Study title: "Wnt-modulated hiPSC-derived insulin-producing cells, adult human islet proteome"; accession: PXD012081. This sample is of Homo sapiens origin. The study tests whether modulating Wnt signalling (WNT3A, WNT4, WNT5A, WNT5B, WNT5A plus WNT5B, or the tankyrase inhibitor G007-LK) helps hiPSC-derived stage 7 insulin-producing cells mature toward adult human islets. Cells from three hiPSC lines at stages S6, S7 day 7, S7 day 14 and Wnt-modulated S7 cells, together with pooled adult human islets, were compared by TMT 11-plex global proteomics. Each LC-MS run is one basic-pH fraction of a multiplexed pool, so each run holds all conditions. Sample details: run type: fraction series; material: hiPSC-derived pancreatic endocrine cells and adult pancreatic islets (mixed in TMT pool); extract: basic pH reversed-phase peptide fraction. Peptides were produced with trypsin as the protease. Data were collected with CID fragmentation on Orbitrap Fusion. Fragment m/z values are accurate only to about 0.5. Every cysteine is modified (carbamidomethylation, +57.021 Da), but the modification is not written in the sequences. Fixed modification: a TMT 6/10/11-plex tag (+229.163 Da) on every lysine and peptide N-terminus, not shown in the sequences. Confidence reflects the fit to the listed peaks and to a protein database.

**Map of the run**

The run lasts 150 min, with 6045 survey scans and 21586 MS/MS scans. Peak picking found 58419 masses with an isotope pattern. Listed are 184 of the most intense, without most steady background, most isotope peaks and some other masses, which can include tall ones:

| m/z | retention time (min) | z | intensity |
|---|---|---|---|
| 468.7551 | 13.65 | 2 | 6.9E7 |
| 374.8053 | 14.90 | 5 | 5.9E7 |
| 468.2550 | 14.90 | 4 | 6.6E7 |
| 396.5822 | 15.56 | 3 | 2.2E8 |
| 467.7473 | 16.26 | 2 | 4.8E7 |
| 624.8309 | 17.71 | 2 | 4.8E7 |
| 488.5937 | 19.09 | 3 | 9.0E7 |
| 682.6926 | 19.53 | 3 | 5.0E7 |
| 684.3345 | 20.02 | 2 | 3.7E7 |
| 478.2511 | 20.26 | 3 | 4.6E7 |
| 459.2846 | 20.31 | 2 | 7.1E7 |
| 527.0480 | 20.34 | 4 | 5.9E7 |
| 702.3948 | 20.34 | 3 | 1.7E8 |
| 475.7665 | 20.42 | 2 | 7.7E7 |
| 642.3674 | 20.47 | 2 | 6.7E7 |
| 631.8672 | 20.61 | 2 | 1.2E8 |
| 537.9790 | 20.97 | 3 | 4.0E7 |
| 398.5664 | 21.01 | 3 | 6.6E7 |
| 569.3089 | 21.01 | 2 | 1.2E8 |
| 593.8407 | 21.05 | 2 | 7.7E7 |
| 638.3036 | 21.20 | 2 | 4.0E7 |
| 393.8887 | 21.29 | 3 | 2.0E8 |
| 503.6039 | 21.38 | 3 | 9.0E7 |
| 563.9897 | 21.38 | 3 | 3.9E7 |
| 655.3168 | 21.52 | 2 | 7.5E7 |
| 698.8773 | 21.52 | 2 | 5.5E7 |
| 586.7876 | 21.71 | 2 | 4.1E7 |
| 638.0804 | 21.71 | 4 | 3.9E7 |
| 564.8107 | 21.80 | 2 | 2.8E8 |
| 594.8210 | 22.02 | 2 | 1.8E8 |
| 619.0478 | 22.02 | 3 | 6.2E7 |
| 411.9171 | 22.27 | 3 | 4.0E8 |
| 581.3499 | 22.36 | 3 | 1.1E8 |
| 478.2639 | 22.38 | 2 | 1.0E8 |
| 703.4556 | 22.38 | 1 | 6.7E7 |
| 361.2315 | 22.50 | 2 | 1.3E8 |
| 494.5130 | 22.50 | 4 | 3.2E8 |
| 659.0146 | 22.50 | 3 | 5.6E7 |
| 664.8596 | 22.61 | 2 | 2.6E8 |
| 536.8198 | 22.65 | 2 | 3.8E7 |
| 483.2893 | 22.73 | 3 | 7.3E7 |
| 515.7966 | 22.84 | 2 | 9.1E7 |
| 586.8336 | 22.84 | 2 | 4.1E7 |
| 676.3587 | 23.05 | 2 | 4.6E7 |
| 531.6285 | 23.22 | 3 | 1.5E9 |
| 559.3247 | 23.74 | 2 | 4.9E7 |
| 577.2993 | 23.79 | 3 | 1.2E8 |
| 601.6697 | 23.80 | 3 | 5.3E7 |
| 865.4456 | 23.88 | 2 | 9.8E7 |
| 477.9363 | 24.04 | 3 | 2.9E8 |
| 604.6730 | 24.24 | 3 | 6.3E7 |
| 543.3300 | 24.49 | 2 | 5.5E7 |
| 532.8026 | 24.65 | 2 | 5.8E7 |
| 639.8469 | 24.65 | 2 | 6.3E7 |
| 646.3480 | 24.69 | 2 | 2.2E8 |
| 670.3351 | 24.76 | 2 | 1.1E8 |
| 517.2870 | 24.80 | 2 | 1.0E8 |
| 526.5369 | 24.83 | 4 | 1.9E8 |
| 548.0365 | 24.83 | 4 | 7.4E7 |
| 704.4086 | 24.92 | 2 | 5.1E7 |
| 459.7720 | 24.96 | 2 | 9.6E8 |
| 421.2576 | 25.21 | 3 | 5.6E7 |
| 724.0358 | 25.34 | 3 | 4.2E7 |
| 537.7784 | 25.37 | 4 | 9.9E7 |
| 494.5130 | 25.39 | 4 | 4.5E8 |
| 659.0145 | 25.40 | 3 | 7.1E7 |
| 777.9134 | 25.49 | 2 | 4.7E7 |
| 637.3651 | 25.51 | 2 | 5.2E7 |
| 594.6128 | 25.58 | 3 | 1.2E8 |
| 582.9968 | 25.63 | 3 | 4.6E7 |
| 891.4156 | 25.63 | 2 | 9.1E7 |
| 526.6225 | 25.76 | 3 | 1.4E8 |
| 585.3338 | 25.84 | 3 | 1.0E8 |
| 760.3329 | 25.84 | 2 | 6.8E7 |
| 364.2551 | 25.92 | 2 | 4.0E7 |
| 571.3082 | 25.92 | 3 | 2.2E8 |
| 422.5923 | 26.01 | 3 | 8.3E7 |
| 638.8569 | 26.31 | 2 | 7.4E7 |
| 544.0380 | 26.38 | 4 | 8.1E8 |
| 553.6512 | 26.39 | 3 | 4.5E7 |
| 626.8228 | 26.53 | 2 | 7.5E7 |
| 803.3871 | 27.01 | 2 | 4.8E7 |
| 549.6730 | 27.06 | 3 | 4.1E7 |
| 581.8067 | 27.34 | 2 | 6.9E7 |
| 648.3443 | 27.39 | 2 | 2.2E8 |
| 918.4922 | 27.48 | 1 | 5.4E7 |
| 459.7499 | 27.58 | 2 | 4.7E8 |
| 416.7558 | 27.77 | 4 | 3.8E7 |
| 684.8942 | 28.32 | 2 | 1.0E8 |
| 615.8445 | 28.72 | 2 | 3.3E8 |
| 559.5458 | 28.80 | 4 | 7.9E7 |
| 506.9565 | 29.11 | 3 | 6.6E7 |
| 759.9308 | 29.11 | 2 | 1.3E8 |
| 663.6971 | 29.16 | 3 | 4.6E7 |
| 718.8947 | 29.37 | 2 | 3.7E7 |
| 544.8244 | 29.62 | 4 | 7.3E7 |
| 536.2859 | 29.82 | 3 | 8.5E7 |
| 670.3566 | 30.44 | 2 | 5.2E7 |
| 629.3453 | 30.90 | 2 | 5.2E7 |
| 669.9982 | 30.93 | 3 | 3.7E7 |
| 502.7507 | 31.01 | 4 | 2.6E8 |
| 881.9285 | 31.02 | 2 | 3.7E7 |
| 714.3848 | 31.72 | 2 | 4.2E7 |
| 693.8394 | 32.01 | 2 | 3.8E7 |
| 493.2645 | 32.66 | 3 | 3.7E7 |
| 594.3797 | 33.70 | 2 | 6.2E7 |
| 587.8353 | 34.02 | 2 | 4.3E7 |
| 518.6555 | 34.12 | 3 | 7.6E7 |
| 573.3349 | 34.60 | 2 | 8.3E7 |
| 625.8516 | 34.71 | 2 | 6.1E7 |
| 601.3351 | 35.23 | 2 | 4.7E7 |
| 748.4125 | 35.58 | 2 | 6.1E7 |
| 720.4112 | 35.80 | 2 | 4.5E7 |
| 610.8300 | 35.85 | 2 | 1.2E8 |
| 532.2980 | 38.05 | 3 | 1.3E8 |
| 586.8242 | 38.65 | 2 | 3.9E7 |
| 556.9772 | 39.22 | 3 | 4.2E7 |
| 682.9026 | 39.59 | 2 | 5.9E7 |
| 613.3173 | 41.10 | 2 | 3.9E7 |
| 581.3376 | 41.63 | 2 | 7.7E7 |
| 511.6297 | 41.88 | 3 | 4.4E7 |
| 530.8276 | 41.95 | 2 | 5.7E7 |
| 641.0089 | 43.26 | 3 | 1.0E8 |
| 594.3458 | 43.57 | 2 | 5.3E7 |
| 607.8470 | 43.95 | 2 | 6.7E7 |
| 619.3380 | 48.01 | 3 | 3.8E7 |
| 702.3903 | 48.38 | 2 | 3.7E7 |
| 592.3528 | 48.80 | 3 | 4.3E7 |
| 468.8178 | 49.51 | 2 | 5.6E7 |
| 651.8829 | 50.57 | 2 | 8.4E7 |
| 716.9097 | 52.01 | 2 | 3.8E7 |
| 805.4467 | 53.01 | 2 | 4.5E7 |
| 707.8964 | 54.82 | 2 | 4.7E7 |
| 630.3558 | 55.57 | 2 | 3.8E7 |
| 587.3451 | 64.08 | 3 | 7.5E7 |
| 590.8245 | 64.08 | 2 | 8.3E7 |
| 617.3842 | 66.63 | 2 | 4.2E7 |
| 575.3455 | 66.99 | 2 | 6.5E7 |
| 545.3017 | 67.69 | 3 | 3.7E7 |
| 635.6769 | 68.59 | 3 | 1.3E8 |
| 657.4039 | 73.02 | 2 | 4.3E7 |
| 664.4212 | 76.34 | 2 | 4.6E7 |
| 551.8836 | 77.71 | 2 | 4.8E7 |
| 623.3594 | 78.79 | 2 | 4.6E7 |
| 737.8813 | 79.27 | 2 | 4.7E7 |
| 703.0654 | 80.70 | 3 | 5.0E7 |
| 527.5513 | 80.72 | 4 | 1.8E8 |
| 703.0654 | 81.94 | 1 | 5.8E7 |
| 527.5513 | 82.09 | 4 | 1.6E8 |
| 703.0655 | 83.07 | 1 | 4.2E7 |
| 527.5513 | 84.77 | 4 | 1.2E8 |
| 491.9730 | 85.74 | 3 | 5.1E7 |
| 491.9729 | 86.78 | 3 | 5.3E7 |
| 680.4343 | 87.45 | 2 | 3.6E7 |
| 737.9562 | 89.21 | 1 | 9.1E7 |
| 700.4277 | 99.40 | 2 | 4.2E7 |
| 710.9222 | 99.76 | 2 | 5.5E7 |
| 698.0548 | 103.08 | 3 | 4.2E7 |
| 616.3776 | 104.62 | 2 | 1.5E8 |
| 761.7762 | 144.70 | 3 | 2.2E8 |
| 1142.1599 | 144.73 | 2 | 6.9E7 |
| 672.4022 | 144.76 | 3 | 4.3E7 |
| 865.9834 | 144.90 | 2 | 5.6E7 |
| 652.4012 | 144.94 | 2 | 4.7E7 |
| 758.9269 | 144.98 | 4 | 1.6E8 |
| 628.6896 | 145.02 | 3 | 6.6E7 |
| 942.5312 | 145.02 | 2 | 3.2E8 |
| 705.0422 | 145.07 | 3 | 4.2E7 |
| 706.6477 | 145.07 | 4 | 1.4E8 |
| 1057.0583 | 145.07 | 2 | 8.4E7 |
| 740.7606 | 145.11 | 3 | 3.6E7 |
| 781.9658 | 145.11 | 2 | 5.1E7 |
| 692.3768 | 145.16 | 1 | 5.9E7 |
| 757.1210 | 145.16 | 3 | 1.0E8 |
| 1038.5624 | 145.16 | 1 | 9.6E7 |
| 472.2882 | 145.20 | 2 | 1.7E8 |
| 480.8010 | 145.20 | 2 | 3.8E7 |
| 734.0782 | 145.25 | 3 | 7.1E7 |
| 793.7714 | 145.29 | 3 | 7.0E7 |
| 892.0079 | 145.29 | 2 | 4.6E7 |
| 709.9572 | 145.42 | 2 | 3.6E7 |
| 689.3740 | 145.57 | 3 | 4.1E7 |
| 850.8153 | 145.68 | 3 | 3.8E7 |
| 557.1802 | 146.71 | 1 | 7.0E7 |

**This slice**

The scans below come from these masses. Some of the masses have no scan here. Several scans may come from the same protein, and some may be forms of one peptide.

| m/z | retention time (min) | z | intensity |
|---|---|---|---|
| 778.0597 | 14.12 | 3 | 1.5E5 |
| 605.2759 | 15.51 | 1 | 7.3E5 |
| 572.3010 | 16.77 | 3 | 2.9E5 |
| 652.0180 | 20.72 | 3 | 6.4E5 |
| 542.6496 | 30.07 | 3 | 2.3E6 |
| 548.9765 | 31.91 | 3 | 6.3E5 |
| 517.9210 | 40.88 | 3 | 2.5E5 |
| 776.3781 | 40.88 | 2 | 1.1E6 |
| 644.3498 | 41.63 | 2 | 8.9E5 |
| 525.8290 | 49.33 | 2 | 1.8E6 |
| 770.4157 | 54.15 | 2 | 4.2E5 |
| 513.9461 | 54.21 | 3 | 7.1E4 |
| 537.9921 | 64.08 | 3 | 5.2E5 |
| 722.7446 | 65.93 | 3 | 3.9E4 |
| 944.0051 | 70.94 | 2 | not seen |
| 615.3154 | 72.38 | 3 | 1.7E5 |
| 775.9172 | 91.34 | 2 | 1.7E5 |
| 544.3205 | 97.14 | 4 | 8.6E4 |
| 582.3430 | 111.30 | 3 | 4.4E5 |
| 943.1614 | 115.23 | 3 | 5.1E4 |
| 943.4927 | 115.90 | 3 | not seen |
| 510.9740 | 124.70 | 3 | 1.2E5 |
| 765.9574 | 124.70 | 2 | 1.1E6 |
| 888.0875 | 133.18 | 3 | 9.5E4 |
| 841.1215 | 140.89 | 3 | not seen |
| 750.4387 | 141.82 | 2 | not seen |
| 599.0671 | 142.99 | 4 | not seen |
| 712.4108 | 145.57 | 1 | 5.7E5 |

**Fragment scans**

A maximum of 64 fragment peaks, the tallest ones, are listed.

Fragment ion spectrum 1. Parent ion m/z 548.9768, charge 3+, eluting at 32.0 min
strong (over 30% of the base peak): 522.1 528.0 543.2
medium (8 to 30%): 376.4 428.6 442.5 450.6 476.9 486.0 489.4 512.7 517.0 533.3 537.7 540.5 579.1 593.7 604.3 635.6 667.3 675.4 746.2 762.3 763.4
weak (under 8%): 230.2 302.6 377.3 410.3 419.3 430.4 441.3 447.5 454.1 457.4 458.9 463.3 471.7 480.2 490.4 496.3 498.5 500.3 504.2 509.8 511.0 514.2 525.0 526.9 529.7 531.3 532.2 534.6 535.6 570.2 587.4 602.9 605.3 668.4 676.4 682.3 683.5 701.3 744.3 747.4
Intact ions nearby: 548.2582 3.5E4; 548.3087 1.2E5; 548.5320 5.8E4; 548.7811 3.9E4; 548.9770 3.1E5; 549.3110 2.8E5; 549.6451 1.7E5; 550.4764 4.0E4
Labelled peaks: y1 = 376.4 | y1 iso1 = 377.3 | b6^2 = 442.5 | y6^2 = 450.6 | b7-H2O^2 or y7-H2O^2 = 476.9 | y7^2 or b7^2 = 486.0 | y2 = 489.4 | y2 iso1 = 490.4 | p-H2O^3 = 543.2 | b9^2 = 579.1 | y3 or b3 = 604.3 | b10^2 = 635.6 | y4 or b4 = 675.4 | y5 = 762.3 | y5 iso1 = 763.4
Putative peptide: NLM[+15.9949]AAHSADLK (confidence 99%)
Source protein: Myelin transcription factor 1 (MYT1, Q01538)

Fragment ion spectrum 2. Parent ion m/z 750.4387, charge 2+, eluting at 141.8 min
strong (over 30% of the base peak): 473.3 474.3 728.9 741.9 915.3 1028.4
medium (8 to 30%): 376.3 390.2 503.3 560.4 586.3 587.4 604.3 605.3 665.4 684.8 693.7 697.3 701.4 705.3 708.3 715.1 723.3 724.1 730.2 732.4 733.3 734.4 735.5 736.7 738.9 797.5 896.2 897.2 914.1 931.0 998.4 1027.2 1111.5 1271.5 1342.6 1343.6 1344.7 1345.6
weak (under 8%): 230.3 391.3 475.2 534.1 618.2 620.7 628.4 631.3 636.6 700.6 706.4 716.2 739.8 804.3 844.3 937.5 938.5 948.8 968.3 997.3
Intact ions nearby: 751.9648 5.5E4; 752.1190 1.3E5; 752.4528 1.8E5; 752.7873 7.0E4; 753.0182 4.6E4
Labelled peaks: y1 = 376.3 | b1 = 390.2 | y2 = 473.3 | y2 iso1 = 474.3 | b2 = 503.3 | y3 or b3-H2O = 586.3 | b3 = 604.3 | y4-NH3 = 732.4 | b4-H2O = 733.3 | p-H2O^2 = 741.9 | y5 or b5-H2O = 896.2
Putative peptide: CLTFYLPK (confidence 99%)
Source protein: Transmembrane protein 181 (TMEM181, Q9P2C4)

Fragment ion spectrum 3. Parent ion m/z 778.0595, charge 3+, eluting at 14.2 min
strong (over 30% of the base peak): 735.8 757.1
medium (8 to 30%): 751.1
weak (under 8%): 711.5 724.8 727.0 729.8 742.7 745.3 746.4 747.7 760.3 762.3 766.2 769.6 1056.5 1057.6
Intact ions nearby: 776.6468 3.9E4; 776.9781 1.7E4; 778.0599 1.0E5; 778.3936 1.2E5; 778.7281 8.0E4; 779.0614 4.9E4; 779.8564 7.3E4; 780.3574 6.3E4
Labelled peaks: y14^2 or b9^2 = 735.8
Putative peptide: M[+15.9949]KEGM[+15.9949]SNNSTTSISQAR (confidence 60%) or none of these (confidence 40%)
Source protein: Guanine nucleotide-binding protein G(I)/G(S)/G(O) subunit gamma-4 (GNG4, P50150), if the peptide is right

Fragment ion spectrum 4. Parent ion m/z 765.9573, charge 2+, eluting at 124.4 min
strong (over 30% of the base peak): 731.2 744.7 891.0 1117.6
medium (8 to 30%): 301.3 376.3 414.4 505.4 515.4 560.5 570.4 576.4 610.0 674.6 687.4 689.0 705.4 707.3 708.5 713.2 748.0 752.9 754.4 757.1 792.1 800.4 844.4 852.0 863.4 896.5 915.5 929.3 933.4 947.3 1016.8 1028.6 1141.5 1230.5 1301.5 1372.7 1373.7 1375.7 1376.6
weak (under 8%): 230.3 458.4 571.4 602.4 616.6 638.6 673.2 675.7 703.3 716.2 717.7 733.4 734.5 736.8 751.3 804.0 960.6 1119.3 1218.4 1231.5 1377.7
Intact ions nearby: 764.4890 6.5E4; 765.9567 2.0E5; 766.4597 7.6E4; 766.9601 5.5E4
Labelled peaks: b1 = 301.3 | b2 = 414.4 | b3 = 515.4 | b4 = 602.4 | y6 = 687.4 | a5 = 703.3 | b5 = 731.2 | p-H2O^2 = 757.1 | y7 = 800.4 | b6 = 844.4 | b7 = 915.5 | b8 = 1028.6 | y10 = 1117.6
Putative peptide: ALTSEIALLQSR (confidence 99%)
Source protein: Dolichyl-diphosphooligosaccharide--protein glycosyltransferase subunit 1 (RPN1, P04843)

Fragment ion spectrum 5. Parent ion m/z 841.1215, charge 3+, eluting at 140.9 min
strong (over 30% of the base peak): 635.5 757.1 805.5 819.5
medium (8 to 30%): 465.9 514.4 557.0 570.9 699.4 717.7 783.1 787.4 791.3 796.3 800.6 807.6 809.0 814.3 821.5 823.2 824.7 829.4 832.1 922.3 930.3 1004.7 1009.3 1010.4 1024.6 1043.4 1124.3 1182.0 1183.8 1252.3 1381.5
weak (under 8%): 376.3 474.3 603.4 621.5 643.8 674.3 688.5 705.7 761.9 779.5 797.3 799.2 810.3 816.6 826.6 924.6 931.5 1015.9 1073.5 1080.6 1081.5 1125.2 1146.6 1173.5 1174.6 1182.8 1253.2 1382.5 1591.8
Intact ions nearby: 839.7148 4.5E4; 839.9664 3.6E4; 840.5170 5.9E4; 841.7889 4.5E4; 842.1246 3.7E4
Labelled peaks: b5^2 = 465.9 | y3 = 474.3 | b6^2 = 514.4 | b7^2 = 570.9 | y4 = 603.4 | b8^2 = 635.5 | y5 = 674.3 | b9^2 = 699.4 | b10^2 = 757.1 | y13-H2O^2 = 787.4 | b11-H2O^2 = 791.3 | y13^2 = 796.3 | b4-NH3 = 799.2 | b11^2 = 800.6 | b4 = 816.6 | y6 = 821.5 | y7 = 922.3 | b13^2 = 924.6 | b5 = 930.3 | b5 iso1 = 931.5 | y8 = 1009.3 | b15^2 = 1024.6 | y9 = 1124.3 | y9 iso1 = 1125.2 | y10 = 1252.3 | y10 iso1 = 1253.2 | y11 = 1381.5 | y11 iso1 = 1382.5 | y13 = 1591.8
Putative peptide: AKGTNPLEQDSTFAELWR (confidence 99%)
Source protein: Glutamate receptor ionotropic, delta-1 (GRID1, Q9ULK0)

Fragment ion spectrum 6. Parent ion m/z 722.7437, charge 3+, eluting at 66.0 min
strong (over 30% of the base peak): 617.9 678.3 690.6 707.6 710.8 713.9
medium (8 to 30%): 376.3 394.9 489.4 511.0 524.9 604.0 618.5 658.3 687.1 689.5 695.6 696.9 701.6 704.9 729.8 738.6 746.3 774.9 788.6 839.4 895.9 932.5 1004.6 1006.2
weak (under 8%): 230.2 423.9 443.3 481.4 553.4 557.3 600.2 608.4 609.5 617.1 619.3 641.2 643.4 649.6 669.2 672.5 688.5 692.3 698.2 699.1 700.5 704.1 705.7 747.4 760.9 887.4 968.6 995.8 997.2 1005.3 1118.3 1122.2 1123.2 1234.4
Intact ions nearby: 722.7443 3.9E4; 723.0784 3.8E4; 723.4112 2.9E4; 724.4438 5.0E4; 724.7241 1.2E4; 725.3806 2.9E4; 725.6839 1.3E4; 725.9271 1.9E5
Labelled peaks: y1 = 376.3 | b3^2 = 394.9 | b4^2 = 443.3 | y2 = 489.4 | b5^2 = 524.9 | b6^2 = 553.4 | b7^2 = 617.9 | y3 = 618.5 | y3 iso1 = 619.3 | b8^2 = 710.8 | b9^2 = 774.9 | b3 = 788.6 | b10^2 = 839.4 | b11^2 = 895.9 | y5 = 932.5
Putative peptide: KSNPYGEWQEIK (confidence 99%)
Source protein: WW domain-binding protein 4 (WBP4, O75554)

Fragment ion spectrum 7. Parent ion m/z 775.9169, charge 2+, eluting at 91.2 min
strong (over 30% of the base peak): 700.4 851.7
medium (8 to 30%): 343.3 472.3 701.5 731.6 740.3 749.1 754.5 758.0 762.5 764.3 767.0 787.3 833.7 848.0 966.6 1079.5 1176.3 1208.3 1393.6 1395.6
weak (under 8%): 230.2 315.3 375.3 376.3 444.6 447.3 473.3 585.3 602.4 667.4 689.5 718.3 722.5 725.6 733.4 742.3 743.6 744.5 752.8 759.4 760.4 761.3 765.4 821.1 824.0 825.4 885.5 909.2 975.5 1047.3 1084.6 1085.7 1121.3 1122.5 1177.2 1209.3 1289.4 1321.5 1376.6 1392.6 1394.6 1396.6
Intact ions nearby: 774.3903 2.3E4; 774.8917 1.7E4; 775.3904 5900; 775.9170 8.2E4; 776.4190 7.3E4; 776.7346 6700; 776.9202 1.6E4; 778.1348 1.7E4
Labelled peaks: a1 = 315.3 | b1 = 343.3 | y3 = 375.3 | b2 = 472.3 | b2 iso1 = 473.3 | b3 = 585.3 | y5 = 667.4 | b4 = 700.4 | b4 iso1 = 701.5 | a5 = 759.4 | y6 = 764.3 | y6 iso1 = 765.4 | p-H2O^2 = 767.0 | b5 = 787.3 | y7 = 851.7 | y8 = 966.6 | y9 = 1079.5 | y10 = 1208.3 | y10 iso1 = 1209.3 | b9 = 1289.4 | b10 = 1376.6
Putative peptide: IEIDSPYEISR (confidence 99%)
Source protein: Dolichyl-diphosphooligosaccharide--protein glycosyltransferase subunit 1 (RPN1, P04843)

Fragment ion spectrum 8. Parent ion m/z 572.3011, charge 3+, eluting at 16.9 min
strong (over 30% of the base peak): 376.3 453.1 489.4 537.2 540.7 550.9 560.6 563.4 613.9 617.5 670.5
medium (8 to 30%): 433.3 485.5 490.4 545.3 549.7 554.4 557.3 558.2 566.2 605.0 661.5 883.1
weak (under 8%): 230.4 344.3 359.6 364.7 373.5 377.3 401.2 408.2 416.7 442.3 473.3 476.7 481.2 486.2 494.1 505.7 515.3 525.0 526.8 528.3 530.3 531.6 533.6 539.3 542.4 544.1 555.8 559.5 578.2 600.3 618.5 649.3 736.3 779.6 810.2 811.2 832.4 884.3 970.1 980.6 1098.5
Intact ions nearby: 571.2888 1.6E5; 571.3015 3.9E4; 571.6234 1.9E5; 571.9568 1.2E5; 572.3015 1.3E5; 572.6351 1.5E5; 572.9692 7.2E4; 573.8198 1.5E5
Labelled peaks: b1 = 344.3 | y1 = 376.3 | y1 iso1 = 377.3 | y5^2 = 416.7 | b6-H2O^2 = 433.3 | b6^2 = 442.3 | b7-H2O^2 = 476.7 | y2 = 489.4 | b8^2 = 549.7 | b9-H2O^2 = 605.0 | b9^2 = 613.9 | y3 = 617.5 | y3 iso1 = 618.5 | b4 = 649.3 | b10-H2O^2 = 661.5 | b10^2 = 670.5 | b8 = 1098.5
Putative peptide: NSM[+15.9949]ASM[+15.9949]SQQLK (confidence 99%)
Source protein: Inhibitor of nuclear factor kappa-B kinase subunit beta (IKBKB, O14920)

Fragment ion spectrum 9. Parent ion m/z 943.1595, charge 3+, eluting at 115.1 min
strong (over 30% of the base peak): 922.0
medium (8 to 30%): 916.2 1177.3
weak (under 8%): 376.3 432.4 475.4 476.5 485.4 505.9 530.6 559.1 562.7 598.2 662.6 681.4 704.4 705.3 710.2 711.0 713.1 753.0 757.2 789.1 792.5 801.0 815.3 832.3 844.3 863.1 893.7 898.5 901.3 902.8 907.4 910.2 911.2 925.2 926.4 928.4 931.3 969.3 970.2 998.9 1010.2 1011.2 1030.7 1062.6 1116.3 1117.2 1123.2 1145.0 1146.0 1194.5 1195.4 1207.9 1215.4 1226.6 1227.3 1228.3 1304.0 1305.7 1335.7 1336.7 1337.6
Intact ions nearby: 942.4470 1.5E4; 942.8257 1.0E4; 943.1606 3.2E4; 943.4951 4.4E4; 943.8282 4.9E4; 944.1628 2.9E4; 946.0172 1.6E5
Labelled peaks: y1 = 376.3 | y2 = 475.4 | y2 iso1 = 476.5 | y11^2 = 753.0 | y5-NH3 = 815.3 | y5 = 832.3 | y6 = 969.3 | y6 iso1 = 970.2 | b17^2 = 1062.6 | b19^2 = 1177.3 | b9 = 1194.5 | b9 iso1 = 1195.4 | b20^2 = 1226.6
Putative peptide: AITYNAM[+15.9949]LAETSTVFHQNDVK (confidence 99%)
Source protein: Transmembrane protein 70, mitochondrial (TMEM70, Q9BUB7)

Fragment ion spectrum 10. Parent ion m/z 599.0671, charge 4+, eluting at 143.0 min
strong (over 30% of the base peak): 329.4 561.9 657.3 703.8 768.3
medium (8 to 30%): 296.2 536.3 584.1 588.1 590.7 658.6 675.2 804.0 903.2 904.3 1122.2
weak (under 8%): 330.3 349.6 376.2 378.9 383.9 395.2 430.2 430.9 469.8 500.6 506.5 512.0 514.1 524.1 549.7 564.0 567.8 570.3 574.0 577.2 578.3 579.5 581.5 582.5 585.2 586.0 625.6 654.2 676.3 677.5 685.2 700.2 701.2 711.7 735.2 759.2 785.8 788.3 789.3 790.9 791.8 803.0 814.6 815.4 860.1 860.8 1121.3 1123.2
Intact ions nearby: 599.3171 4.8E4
Labelled peaks: y4 = 514.1 | y15^3 = 536.3 | b4-H2O = 657.3 | b4 = 675.2 | b4 iso1 = 676.3 | y6 = 700.2 | y13^2 = 703.8 | y14^2 = 768.3 | b5 = 788.3 | b13^2 = 790.9
Putative peptide: VVSCLAEGVSHVIIGEDHSR (confidence 99%)
Source protein: DNA ligase 4 (LIG4, P49917)

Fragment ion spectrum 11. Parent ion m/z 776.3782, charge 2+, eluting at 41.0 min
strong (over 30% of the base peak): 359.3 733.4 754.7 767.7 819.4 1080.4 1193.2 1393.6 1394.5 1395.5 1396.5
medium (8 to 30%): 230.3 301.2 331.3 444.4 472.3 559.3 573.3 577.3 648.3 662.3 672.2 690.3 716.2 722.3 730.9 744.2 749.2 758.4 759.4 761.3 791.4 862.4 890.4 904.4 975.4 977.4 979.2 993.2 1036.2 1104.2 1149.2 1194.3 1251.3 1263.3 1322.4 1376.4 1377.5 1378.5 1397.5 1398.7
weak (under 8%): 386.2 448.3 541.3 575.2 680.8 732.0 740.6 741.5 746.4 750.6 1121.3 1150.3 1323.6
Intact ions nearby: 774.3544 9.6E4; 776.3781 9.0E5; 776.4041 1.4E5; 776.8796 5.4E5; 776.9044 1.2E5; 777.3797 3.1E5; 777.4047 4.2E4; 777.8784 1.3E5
Labelled peaks: a1 = 331.3 | b1 = 359.3 | y3-NH3 = 386.2 | a2 = 444.4 | b2 = 472.3 | b3-H2O = 541.3 | b3 = 559.3 | y5 = 573.3 | a4 = 662.3 | b4-H2O = 672.2 | b4 = 690.3 | y6-NH3 = 716.2 | y6 = 733.4 | p-H2O^2 = 767.7 | a5 = 791.4 | b5 = 819.4 | y7 = 862.4 | y8-H2O = 975.4 | y8 = 993.2 | y9 = 1080.4 | y10 = 1193.2 | y10 iso1 = 1194.3 | b10 = 1377.5 | b10 iso1 = 1378.5
Putative peptide: ELSMECGLNNR (confidence 99%)
Source protein: Tuberin (TSC2, P49815)

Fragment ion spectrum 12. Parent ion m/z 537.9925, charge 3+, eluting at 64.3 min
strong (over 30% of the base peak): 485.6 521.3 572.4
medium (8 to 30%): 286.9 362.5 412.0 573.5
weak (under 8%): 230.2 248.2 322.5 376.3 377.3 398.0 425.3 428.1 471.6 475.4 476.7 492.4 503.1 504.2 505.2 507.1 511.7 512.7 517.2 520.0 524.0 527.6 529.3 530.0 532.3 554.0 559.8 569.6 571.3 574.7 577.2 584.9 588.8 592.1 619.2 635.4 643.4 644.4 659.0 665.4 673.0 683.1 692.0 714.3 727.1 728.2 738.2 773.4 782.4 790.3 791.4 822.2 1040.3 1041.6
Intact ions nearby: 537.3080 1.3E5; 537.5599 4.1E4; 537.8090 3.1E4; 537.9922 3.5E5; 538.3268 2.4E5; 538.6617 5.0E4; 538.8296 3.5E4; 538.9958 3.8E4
Labelled peaks: y3^2 = 286.9 | b5^2 = 362.5 | y1 = 376.3 | y1 iso1 = 377.3 | b6^2 = 412.0 | y2 = 475.4 | b7^2 = 485.6 | b8^2 = 521.3 | y3 = 572.4 | y3 iso1 = 573.5 | y4 = 643.4 | y4 iso1 = 644.4
Putative peptide: VAHADVFAPVK (confidence 99%)
Source protein: Chondroitin sulfate synthase 2 (CHPF, Q8IZ52)

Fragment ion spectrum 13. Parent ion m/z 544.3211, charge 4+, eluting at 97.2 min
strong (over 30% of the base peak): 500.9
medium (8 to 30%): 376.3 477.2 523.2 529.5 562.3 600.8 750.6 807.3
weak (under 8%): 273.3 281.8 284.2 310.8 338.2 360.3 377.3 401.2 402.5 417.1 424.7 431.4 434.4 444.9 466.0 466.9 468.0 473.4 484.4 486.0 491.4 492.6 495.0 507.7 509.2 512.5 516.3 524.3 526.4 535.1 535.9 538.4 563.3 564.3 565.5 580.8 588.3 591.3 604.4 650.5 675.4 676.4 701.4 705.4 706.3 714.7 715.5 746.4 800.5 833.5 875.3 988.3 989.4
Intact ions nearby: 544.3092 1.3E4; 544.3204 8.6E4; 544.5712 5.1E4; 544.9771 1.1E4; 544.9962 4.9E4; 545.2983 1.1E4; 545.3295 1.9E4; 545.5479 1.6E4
Labelled peaks: y2^2 = 281.8 | y1 = 376.3 | y1 iso1 = 377.3 | b8^3 = 477.2 | b9^3 = 500.9 | y7^2 = 523.2 | y2 = 562.3 | y2 iso1 = 563.3 | b5^2 = 565.5 | b6^2 or b11^3 = 600.8 | b7^2 = 650.5 | y3 = 675.4 | y3 iso1 = 676.4 | b9^2 = 750.6 | b10^2 = 807.3
Putative peptide: KFEEHAVEALWK (confidence 98%)
Source protein: Tuberin (TSC2, P49815)

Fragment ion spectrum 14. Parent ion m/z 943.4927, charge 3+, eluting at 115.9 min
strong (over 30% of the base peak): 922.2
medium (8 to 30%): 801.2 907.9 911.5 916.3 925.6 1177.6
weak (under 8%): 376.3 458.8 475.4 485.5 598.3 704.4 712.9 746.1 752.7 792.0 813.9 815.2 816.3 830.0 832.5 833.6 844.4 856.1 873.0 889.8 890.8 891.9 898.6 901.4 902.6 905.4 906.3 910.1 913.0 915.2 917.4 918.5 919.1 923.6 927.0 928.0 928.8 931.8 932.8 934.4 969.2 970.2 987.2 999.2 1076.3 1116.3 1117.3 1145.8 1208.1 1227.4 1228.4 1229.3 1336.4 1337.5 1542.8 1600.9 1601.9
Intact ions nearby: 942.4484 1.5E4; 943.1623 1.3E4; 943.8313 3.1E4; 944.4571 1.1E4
Labelled peaks: y1 = 376.3 | y2 = 475.4 | y4 = 704.4 | y5 = 832.5 | y5 iso1 = 833.6 | b16^2 = 999.2 | y17^2 = 1076.3 | b19^2 or b9-H2O = 1177.6 | y19^2 = 1208.1
Putative peptide: AITYN[+0.9840]AM[+15.9949]LAETSTVFHQNDVK (confidence 25%) or AITYNAM[+15.9949]LAETSTVFHQ[+0.9840]NDVK (confidence 10%) or AITYNAM[+15.9949]LAETSTVFHQN[+0.9840]DVK (confidence 5%) or none of these (confidence 60%)
Positional isomers that this scan does not fully resolve.
Source protein: Transmembrane protein 70, mitochondrial (TMEM70, Q9BUB7), if the peptide is right

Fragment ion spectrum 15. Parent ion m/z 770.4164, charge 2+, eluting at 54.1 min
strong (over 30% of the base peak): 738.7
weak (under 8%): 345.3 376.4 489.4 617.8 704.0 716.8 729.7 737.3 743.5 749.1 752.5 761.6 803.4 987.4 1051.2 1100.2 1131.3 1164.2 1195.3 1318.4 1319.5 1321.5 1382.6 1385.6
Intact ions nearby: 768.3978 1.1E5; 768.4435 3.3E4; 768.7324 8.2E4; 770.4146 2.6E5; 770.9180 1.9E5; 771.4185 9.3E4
Labelled peaks: y1 = 376.4 | b5 = 737.3 | p-H2O^2 = 761.6
Putative peptide: DSGTM[+15.9949]WQLK (confidence 90%)
Source protein: U3 small nucleolar RNA-associated protein 6 homolog (UTP6, Q9NYH9)

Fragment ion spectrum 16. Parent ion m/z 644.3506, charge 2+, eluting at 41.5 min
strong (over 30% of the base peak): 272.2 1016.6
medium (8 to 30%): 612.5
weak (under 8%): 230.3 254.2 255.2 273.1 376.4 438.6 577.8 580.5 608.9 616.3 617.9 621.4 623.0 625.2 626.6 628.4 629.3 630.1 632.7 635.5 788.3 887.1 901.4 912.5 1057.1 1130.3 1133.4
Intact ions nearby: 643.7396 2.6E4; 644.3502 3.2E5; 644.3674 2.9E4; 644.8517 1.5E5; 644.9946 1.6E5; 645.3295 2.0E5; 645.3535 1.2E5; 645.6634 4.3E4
Labelled peaks: y2 = 272.2 | y5-NH3 = 612.5 | p-H2O^2 = 635.5 | b6 = 901.4 | b7 = 1016.6
Putative peptide: VVACELDPR (confidence 98%)
Source protein: Dimethyladenosine transferase (DIMT1, Q9UNQ2)

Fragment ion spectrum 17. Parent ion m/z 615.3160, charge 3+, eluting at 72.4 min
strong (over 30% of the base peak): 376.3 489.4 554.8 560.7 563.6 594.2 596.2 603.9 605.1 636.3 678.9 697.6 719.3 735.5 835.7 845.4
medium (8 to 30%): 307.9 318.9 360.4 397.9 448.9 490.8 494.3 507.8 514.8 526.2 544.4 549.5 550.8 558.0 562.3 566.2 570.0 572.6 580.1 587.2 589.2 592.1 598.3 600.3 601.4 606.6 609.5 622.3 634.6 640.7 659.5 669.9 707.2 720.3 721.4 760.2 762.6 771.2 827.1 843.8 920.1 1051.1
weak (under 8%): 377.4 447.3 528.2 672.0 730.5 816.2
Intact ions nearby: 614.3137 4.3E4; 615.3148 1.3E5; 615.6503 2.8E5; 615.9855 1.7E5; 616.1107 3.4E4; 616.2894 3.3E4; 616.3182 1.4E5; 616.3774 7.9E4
Labelled peaks: b3^2 = 307.9 | y6^2 = 360.4 | b7^2 = 563.6 | p-H2O^3 = 609.5 | y5 = 622.3 | b9^2 = 640.7 | b10^2 = 697.6 | y6 = 719.3 | y6 iso1 = 720.3 | b11^2 = 771.2 | y7-NH3 = 816.2 | b12^2 = 835.7
Putative peptide: LRDYFSNPGNFER (confidence 90%)
Source protein: Isoform 2 of RAB11-binding protein RELCH (RELCH, Q9P260-2) (or a close relative)

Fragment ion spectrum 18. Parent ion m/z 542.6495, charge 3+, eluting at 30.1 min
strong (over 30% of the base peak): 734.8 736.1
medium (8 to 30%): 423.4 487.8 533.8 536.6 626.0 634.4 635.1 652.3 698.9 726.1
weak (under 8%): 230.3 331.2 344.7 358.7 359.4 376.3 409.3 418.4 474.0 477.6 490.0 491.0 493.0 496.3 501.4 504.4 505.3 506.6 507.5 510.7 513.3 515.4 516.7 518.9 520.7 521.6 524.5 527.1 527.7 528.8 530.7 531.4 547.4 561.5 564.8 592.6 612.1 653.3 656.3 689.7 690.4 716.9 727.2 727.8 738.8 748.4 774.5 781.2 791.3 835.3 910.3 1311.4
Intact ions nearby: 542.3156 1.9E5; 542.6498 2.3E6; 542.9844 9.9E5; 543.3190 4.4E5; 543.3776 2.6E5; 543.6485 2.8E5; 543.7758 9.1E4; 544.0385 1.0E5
Labelled peaks: b2^2 = 358.7 | y1 = 376.3 | b3^2 or y6^3 = 423.4 | b4^2 = 487.8 | y2 = 505.3 | p-H2O^3 = 536.6 | b5^2 = 561.5 | b6^2 = 626.0 | y6^2 or y3-H2O = 634.4 | y3 = 652.3 | y3 iso1 = 653.3 | y4 = 781.2
Putative peptide: EKEEFEK (confidence 99%)
Source protein: U3 small nucleolar RNA-associated protein 6 homolog (UTP6, Q9NYH9)

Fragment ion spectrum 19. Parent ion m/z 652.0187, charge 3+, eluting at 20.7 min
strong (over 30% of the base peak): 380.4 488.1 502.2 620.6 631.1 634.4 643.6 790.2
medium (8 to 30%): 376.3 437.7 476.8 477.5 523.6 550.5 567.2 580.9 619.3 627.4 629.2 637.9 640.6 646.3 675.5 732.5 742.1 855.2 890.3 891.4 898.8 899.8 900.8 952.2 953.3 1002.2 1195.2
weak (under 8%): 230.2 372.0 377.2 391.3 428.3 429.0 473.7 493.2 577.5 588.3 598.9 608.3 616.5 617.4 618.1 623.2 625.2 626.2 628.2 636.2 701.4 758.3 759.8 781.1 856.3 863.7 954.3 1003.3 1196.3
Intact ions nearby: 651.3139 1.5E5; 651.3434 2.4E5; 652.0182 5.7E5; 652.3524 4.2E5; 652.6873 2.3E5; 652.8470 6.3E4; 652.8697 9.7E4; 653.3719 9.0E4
Labelled peaks: y3 = 376.3 | y3 iso1 = 377.2 | b3^2 = 380.4 | y9^2 = 476.8 | b5^2 = 502.2 | b6^2 or y13-H2O^3 = 550.5 | b7^2 = 598.9 | b8^2 = 627.4 | b10^2 = 732.5 | y7 = 758.3 | b11^2 = 790.2 | y8 = 855.2 | b13^2 = 890.3 | y9 = 952.2 | y9 iso1 = 953.3 | b5 = 1002.2 | b5 iso1 = 1003.3 | y11 = 1195.2
Putative peptide: GKDNEPPGPIDNSR (confidence 99%)
Source protein: Ubiquitin carboxyl-terminal hydrolase 20 (USP20, Q9Y2K6)

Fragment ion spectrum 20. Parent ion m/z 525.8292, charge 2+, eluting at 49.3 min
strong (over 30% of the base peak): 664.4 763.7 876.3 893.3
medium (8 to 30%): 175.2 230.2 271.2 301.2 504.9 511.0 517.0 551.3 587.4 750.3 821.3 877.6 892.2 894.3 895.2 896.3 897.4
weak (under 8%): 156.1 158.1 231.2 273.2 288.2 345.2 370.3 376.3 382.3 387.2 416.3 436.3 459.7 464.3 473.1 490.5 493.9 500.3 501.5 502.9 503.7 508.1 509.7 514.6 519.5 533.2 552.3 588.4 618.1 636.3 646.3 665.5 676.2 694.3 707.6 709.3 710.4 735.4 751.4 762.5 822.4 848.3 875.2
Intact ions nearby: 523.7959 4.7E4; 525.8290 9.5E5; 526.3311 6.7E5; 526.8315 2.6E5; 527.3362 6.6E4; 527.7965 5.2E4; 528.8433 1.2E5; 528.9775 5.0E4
Labelled peaks: y1-NH3 = 158.1 | y1 = 175.2 | y2-NH3 = 271.2 | a1 = 273.2 | y2 = 288.2 | b1 = 301.2 | y3-NH3 = 370.3 | y3 = 387.2 | a2 = 436.3 | b2 = 464.3 | y4 = 500.3 | p-H2O^2 = 517.0 | b3-H2O = 533.2 | b3 = 551.3 | b3 iso1 = 552.3 | y5 = 587.4 | y5 iso1 = 588.4 | b4-H2O = 646.3 | b4 = 664.4 | b4 iso1 = 665.5 | y6 = 750.3 | y6 iso1 = 751.4
Putative peptide: AYSIVIR (confidence 99%)
Source protein: E3 ubiquitin-protein ligase UBR5 (UBR5, O95071)

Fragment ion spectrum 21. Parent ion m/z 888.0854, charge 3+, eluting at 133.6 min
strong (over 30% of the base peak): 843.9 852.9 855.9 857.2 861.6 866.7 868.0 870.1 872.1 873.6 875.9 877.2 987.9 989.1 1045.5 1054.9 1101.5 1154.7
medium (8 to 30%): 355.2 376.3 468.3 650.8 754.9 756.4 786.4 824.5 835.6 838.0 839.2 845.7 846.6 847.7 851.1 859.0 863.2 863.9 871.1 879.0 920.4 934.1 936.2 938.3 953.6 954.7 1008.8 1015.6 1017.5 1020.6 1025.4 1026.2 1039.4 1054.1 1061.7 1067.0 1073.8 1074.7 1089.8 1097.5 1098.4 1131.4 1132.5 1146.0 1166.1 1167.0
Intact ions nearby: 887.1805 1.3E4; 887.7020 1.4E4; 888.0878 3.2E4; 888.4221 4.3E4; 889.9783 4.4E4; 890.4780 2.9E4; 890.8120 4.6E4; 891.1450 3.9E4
Labelled peaks: no ion series assigned
Putative peptide: no reliable match

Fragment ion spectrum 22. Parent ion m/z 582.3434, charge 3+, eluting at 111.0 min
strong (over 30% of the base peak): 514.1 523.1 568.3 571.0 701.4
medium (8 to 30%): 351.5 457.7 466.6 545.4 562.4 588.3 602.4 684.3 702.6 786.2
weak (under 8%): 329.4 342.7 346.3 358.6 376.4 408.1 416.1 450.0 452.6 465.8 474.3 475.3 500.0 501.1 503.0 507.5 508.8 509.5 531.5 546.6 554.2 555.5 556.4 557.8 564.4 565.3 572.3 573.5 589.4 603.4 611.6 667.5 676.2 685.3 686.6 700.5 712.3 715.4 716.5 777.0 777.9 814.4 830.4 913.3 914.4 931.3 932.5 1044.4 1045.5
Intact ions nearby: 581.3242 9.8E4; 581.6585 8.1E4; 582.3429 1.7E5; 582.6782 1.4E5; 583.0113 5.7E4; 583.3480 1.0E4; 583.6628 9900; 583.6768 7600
Labelled peaks: y9-NH3^2 or y9-H2O^2 = 457.7 | y9^2 = 466.6 | y12-H2O^2 = 571.0 | b7^2 = 572.3 | y6 = 602.4 | y6 iso1 = 603.4 | b12^2 = 786.2 | y8 = 830.4 | y9 = 931.3 | y9 iso1 = 932.5
Putative peptide: KAVGTPMAASTPR (confidence 85%) or none of these (confidence 15%)
Source protein: Kinesin-like protein KIF26A (KIF26A, Q9ULI4)

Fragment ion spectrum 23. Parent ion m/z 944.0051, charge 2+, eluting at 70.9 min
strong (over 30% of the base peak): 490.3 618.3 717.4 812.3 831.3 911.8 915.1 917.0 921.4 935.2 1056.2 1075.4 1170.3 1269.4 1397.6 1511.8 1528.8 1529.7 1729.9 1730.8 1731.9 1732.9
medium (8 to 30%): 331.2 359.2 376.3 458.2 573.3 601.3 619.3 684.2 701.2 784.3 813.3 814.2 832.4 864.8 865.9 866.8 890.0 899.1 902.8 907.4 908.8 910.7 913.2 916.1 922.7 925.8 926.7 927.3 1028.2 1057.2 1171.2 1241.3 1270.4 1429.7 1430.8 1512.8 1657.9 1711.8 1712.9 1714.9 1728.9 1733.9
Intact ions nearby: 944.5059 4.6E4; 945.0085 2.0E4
Labelled peaks: no ion series assigned
Putative peptide: unidentified

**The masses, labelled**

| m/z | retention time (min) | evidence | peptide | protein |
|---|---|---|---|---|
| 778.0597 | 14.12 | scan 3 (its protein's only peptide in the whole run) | M[+15.9949]KEGM[+15.9949]SNNSTTSISQAR (uncertain) | GNG4, if the peptide is right (rests on one peptide) |
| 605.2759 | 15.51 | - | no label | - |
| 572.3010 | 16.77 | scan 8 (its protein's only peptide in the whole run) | NSM[+15.9949]ASM[+15.9949]SQQLK | IKBKB (rests on one peptide) |
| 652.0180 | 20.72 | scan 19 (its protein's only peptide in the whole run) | GKDNEPPGPIDNSR | USP20 (rests on one peptide) |
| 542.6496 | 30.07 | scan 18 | EKEEFEK | UTP6 |
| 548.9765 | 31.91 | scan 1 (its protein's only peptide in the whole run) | NLM[+15.9949]AAHSADLK | MYT1 (rests on one peptide) |
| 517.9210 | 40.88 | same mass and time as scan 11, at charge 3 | ELSMECGLNNR | TSC2 |
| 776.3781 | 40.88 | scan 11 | ELSMECGLNNR | TSC2 |
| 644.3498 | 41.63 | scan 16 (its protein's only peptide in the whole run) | VVACELDPR | DIMT1 (rests on one peptide) |
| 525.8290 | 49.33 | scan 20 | AYSIVIR | UBR5 |
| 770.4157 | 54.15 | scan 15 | DSGTM[+15.9949]WQLK | UTP6 |
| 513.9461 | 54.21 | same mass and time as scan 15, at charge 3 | DSGTM[+15.9949]WQLK | UTP6 |
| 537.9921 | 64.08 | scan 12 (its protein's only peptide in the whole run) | VAHADVFAPVK | CHPF (rests on one peptide) |
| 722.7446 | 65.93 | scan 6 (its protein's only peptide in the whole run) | KSNPYGEWQEIK | WBP4 (rests on one peptide) |
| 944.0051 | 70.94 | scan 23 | no label | - |
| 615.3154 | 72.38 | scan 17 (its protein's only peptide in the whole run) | LRDYFSNPGNFER | RELCH (or a close relative) (rests on one peptide) |
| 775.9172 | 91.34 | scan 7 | IEIDSPYEISR | RPN1 |
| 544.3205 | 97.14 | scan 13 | KFEEHAVEALWK | TSC2 |
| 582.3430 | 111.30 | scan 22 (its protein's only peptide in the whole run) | KAVGTPMAASTPR | KIF26A (rests on one peptide) |
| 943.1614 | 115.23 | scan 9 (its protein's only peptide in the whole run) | AITYNAM[+15.9949]LAETSTVFHQNDVK | TMEM70 (rests on one peptide) |
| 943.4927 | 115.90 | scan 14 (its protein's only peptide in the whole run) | AITYN[+0.9840]AM[+15.9949]LAETSTVFHQNDVK (only a guess) | TMEM70, if the peptide is right (rests on one peptide) |
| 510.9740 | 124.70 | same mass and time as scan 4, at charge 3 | ALTSEIALLQSR | RPN1 |
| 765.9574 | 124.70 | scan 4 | ALTSEIALLQSR | RPN1 |
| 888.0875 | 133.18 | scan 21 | no label | - |
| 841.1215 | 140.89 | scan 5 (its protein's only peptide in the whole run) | AKGTNPLEQDSTFAELWR | GRID1 (rests on one peptide) |
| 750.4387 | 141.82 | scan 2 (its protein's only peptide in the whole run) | CLTFYLPK | TMEM181 (rests on one peptide) |
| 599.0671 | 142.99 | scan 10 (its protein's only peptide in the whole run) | VVSCLAEGVSHVIIGEDHSR | LIG4 (rests on one peptide) |
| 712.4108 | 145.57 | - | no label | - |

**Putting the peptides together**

- Scans 4 and 7: 2 peptides of Dolichyl-diphosphooligosaccharide--protein glycosyltransferase subunit 1 (RPN1, P04843). These scans cover residues 381-391 and 525-536 of its 607 residues.
- Scans 11 and 13: 2 peptides of Tuberin (TSC2, P49815). These scans cover residues 47-57 and 72-83 of its 1807 residues.
- Scans 15 and 18: 2 peptides of U3 small nucleolar RNA-associated protein 6 homolog (UTP6, Q9NYH9). These scans cover residues 196-202 and 401-409 of its 597 residues.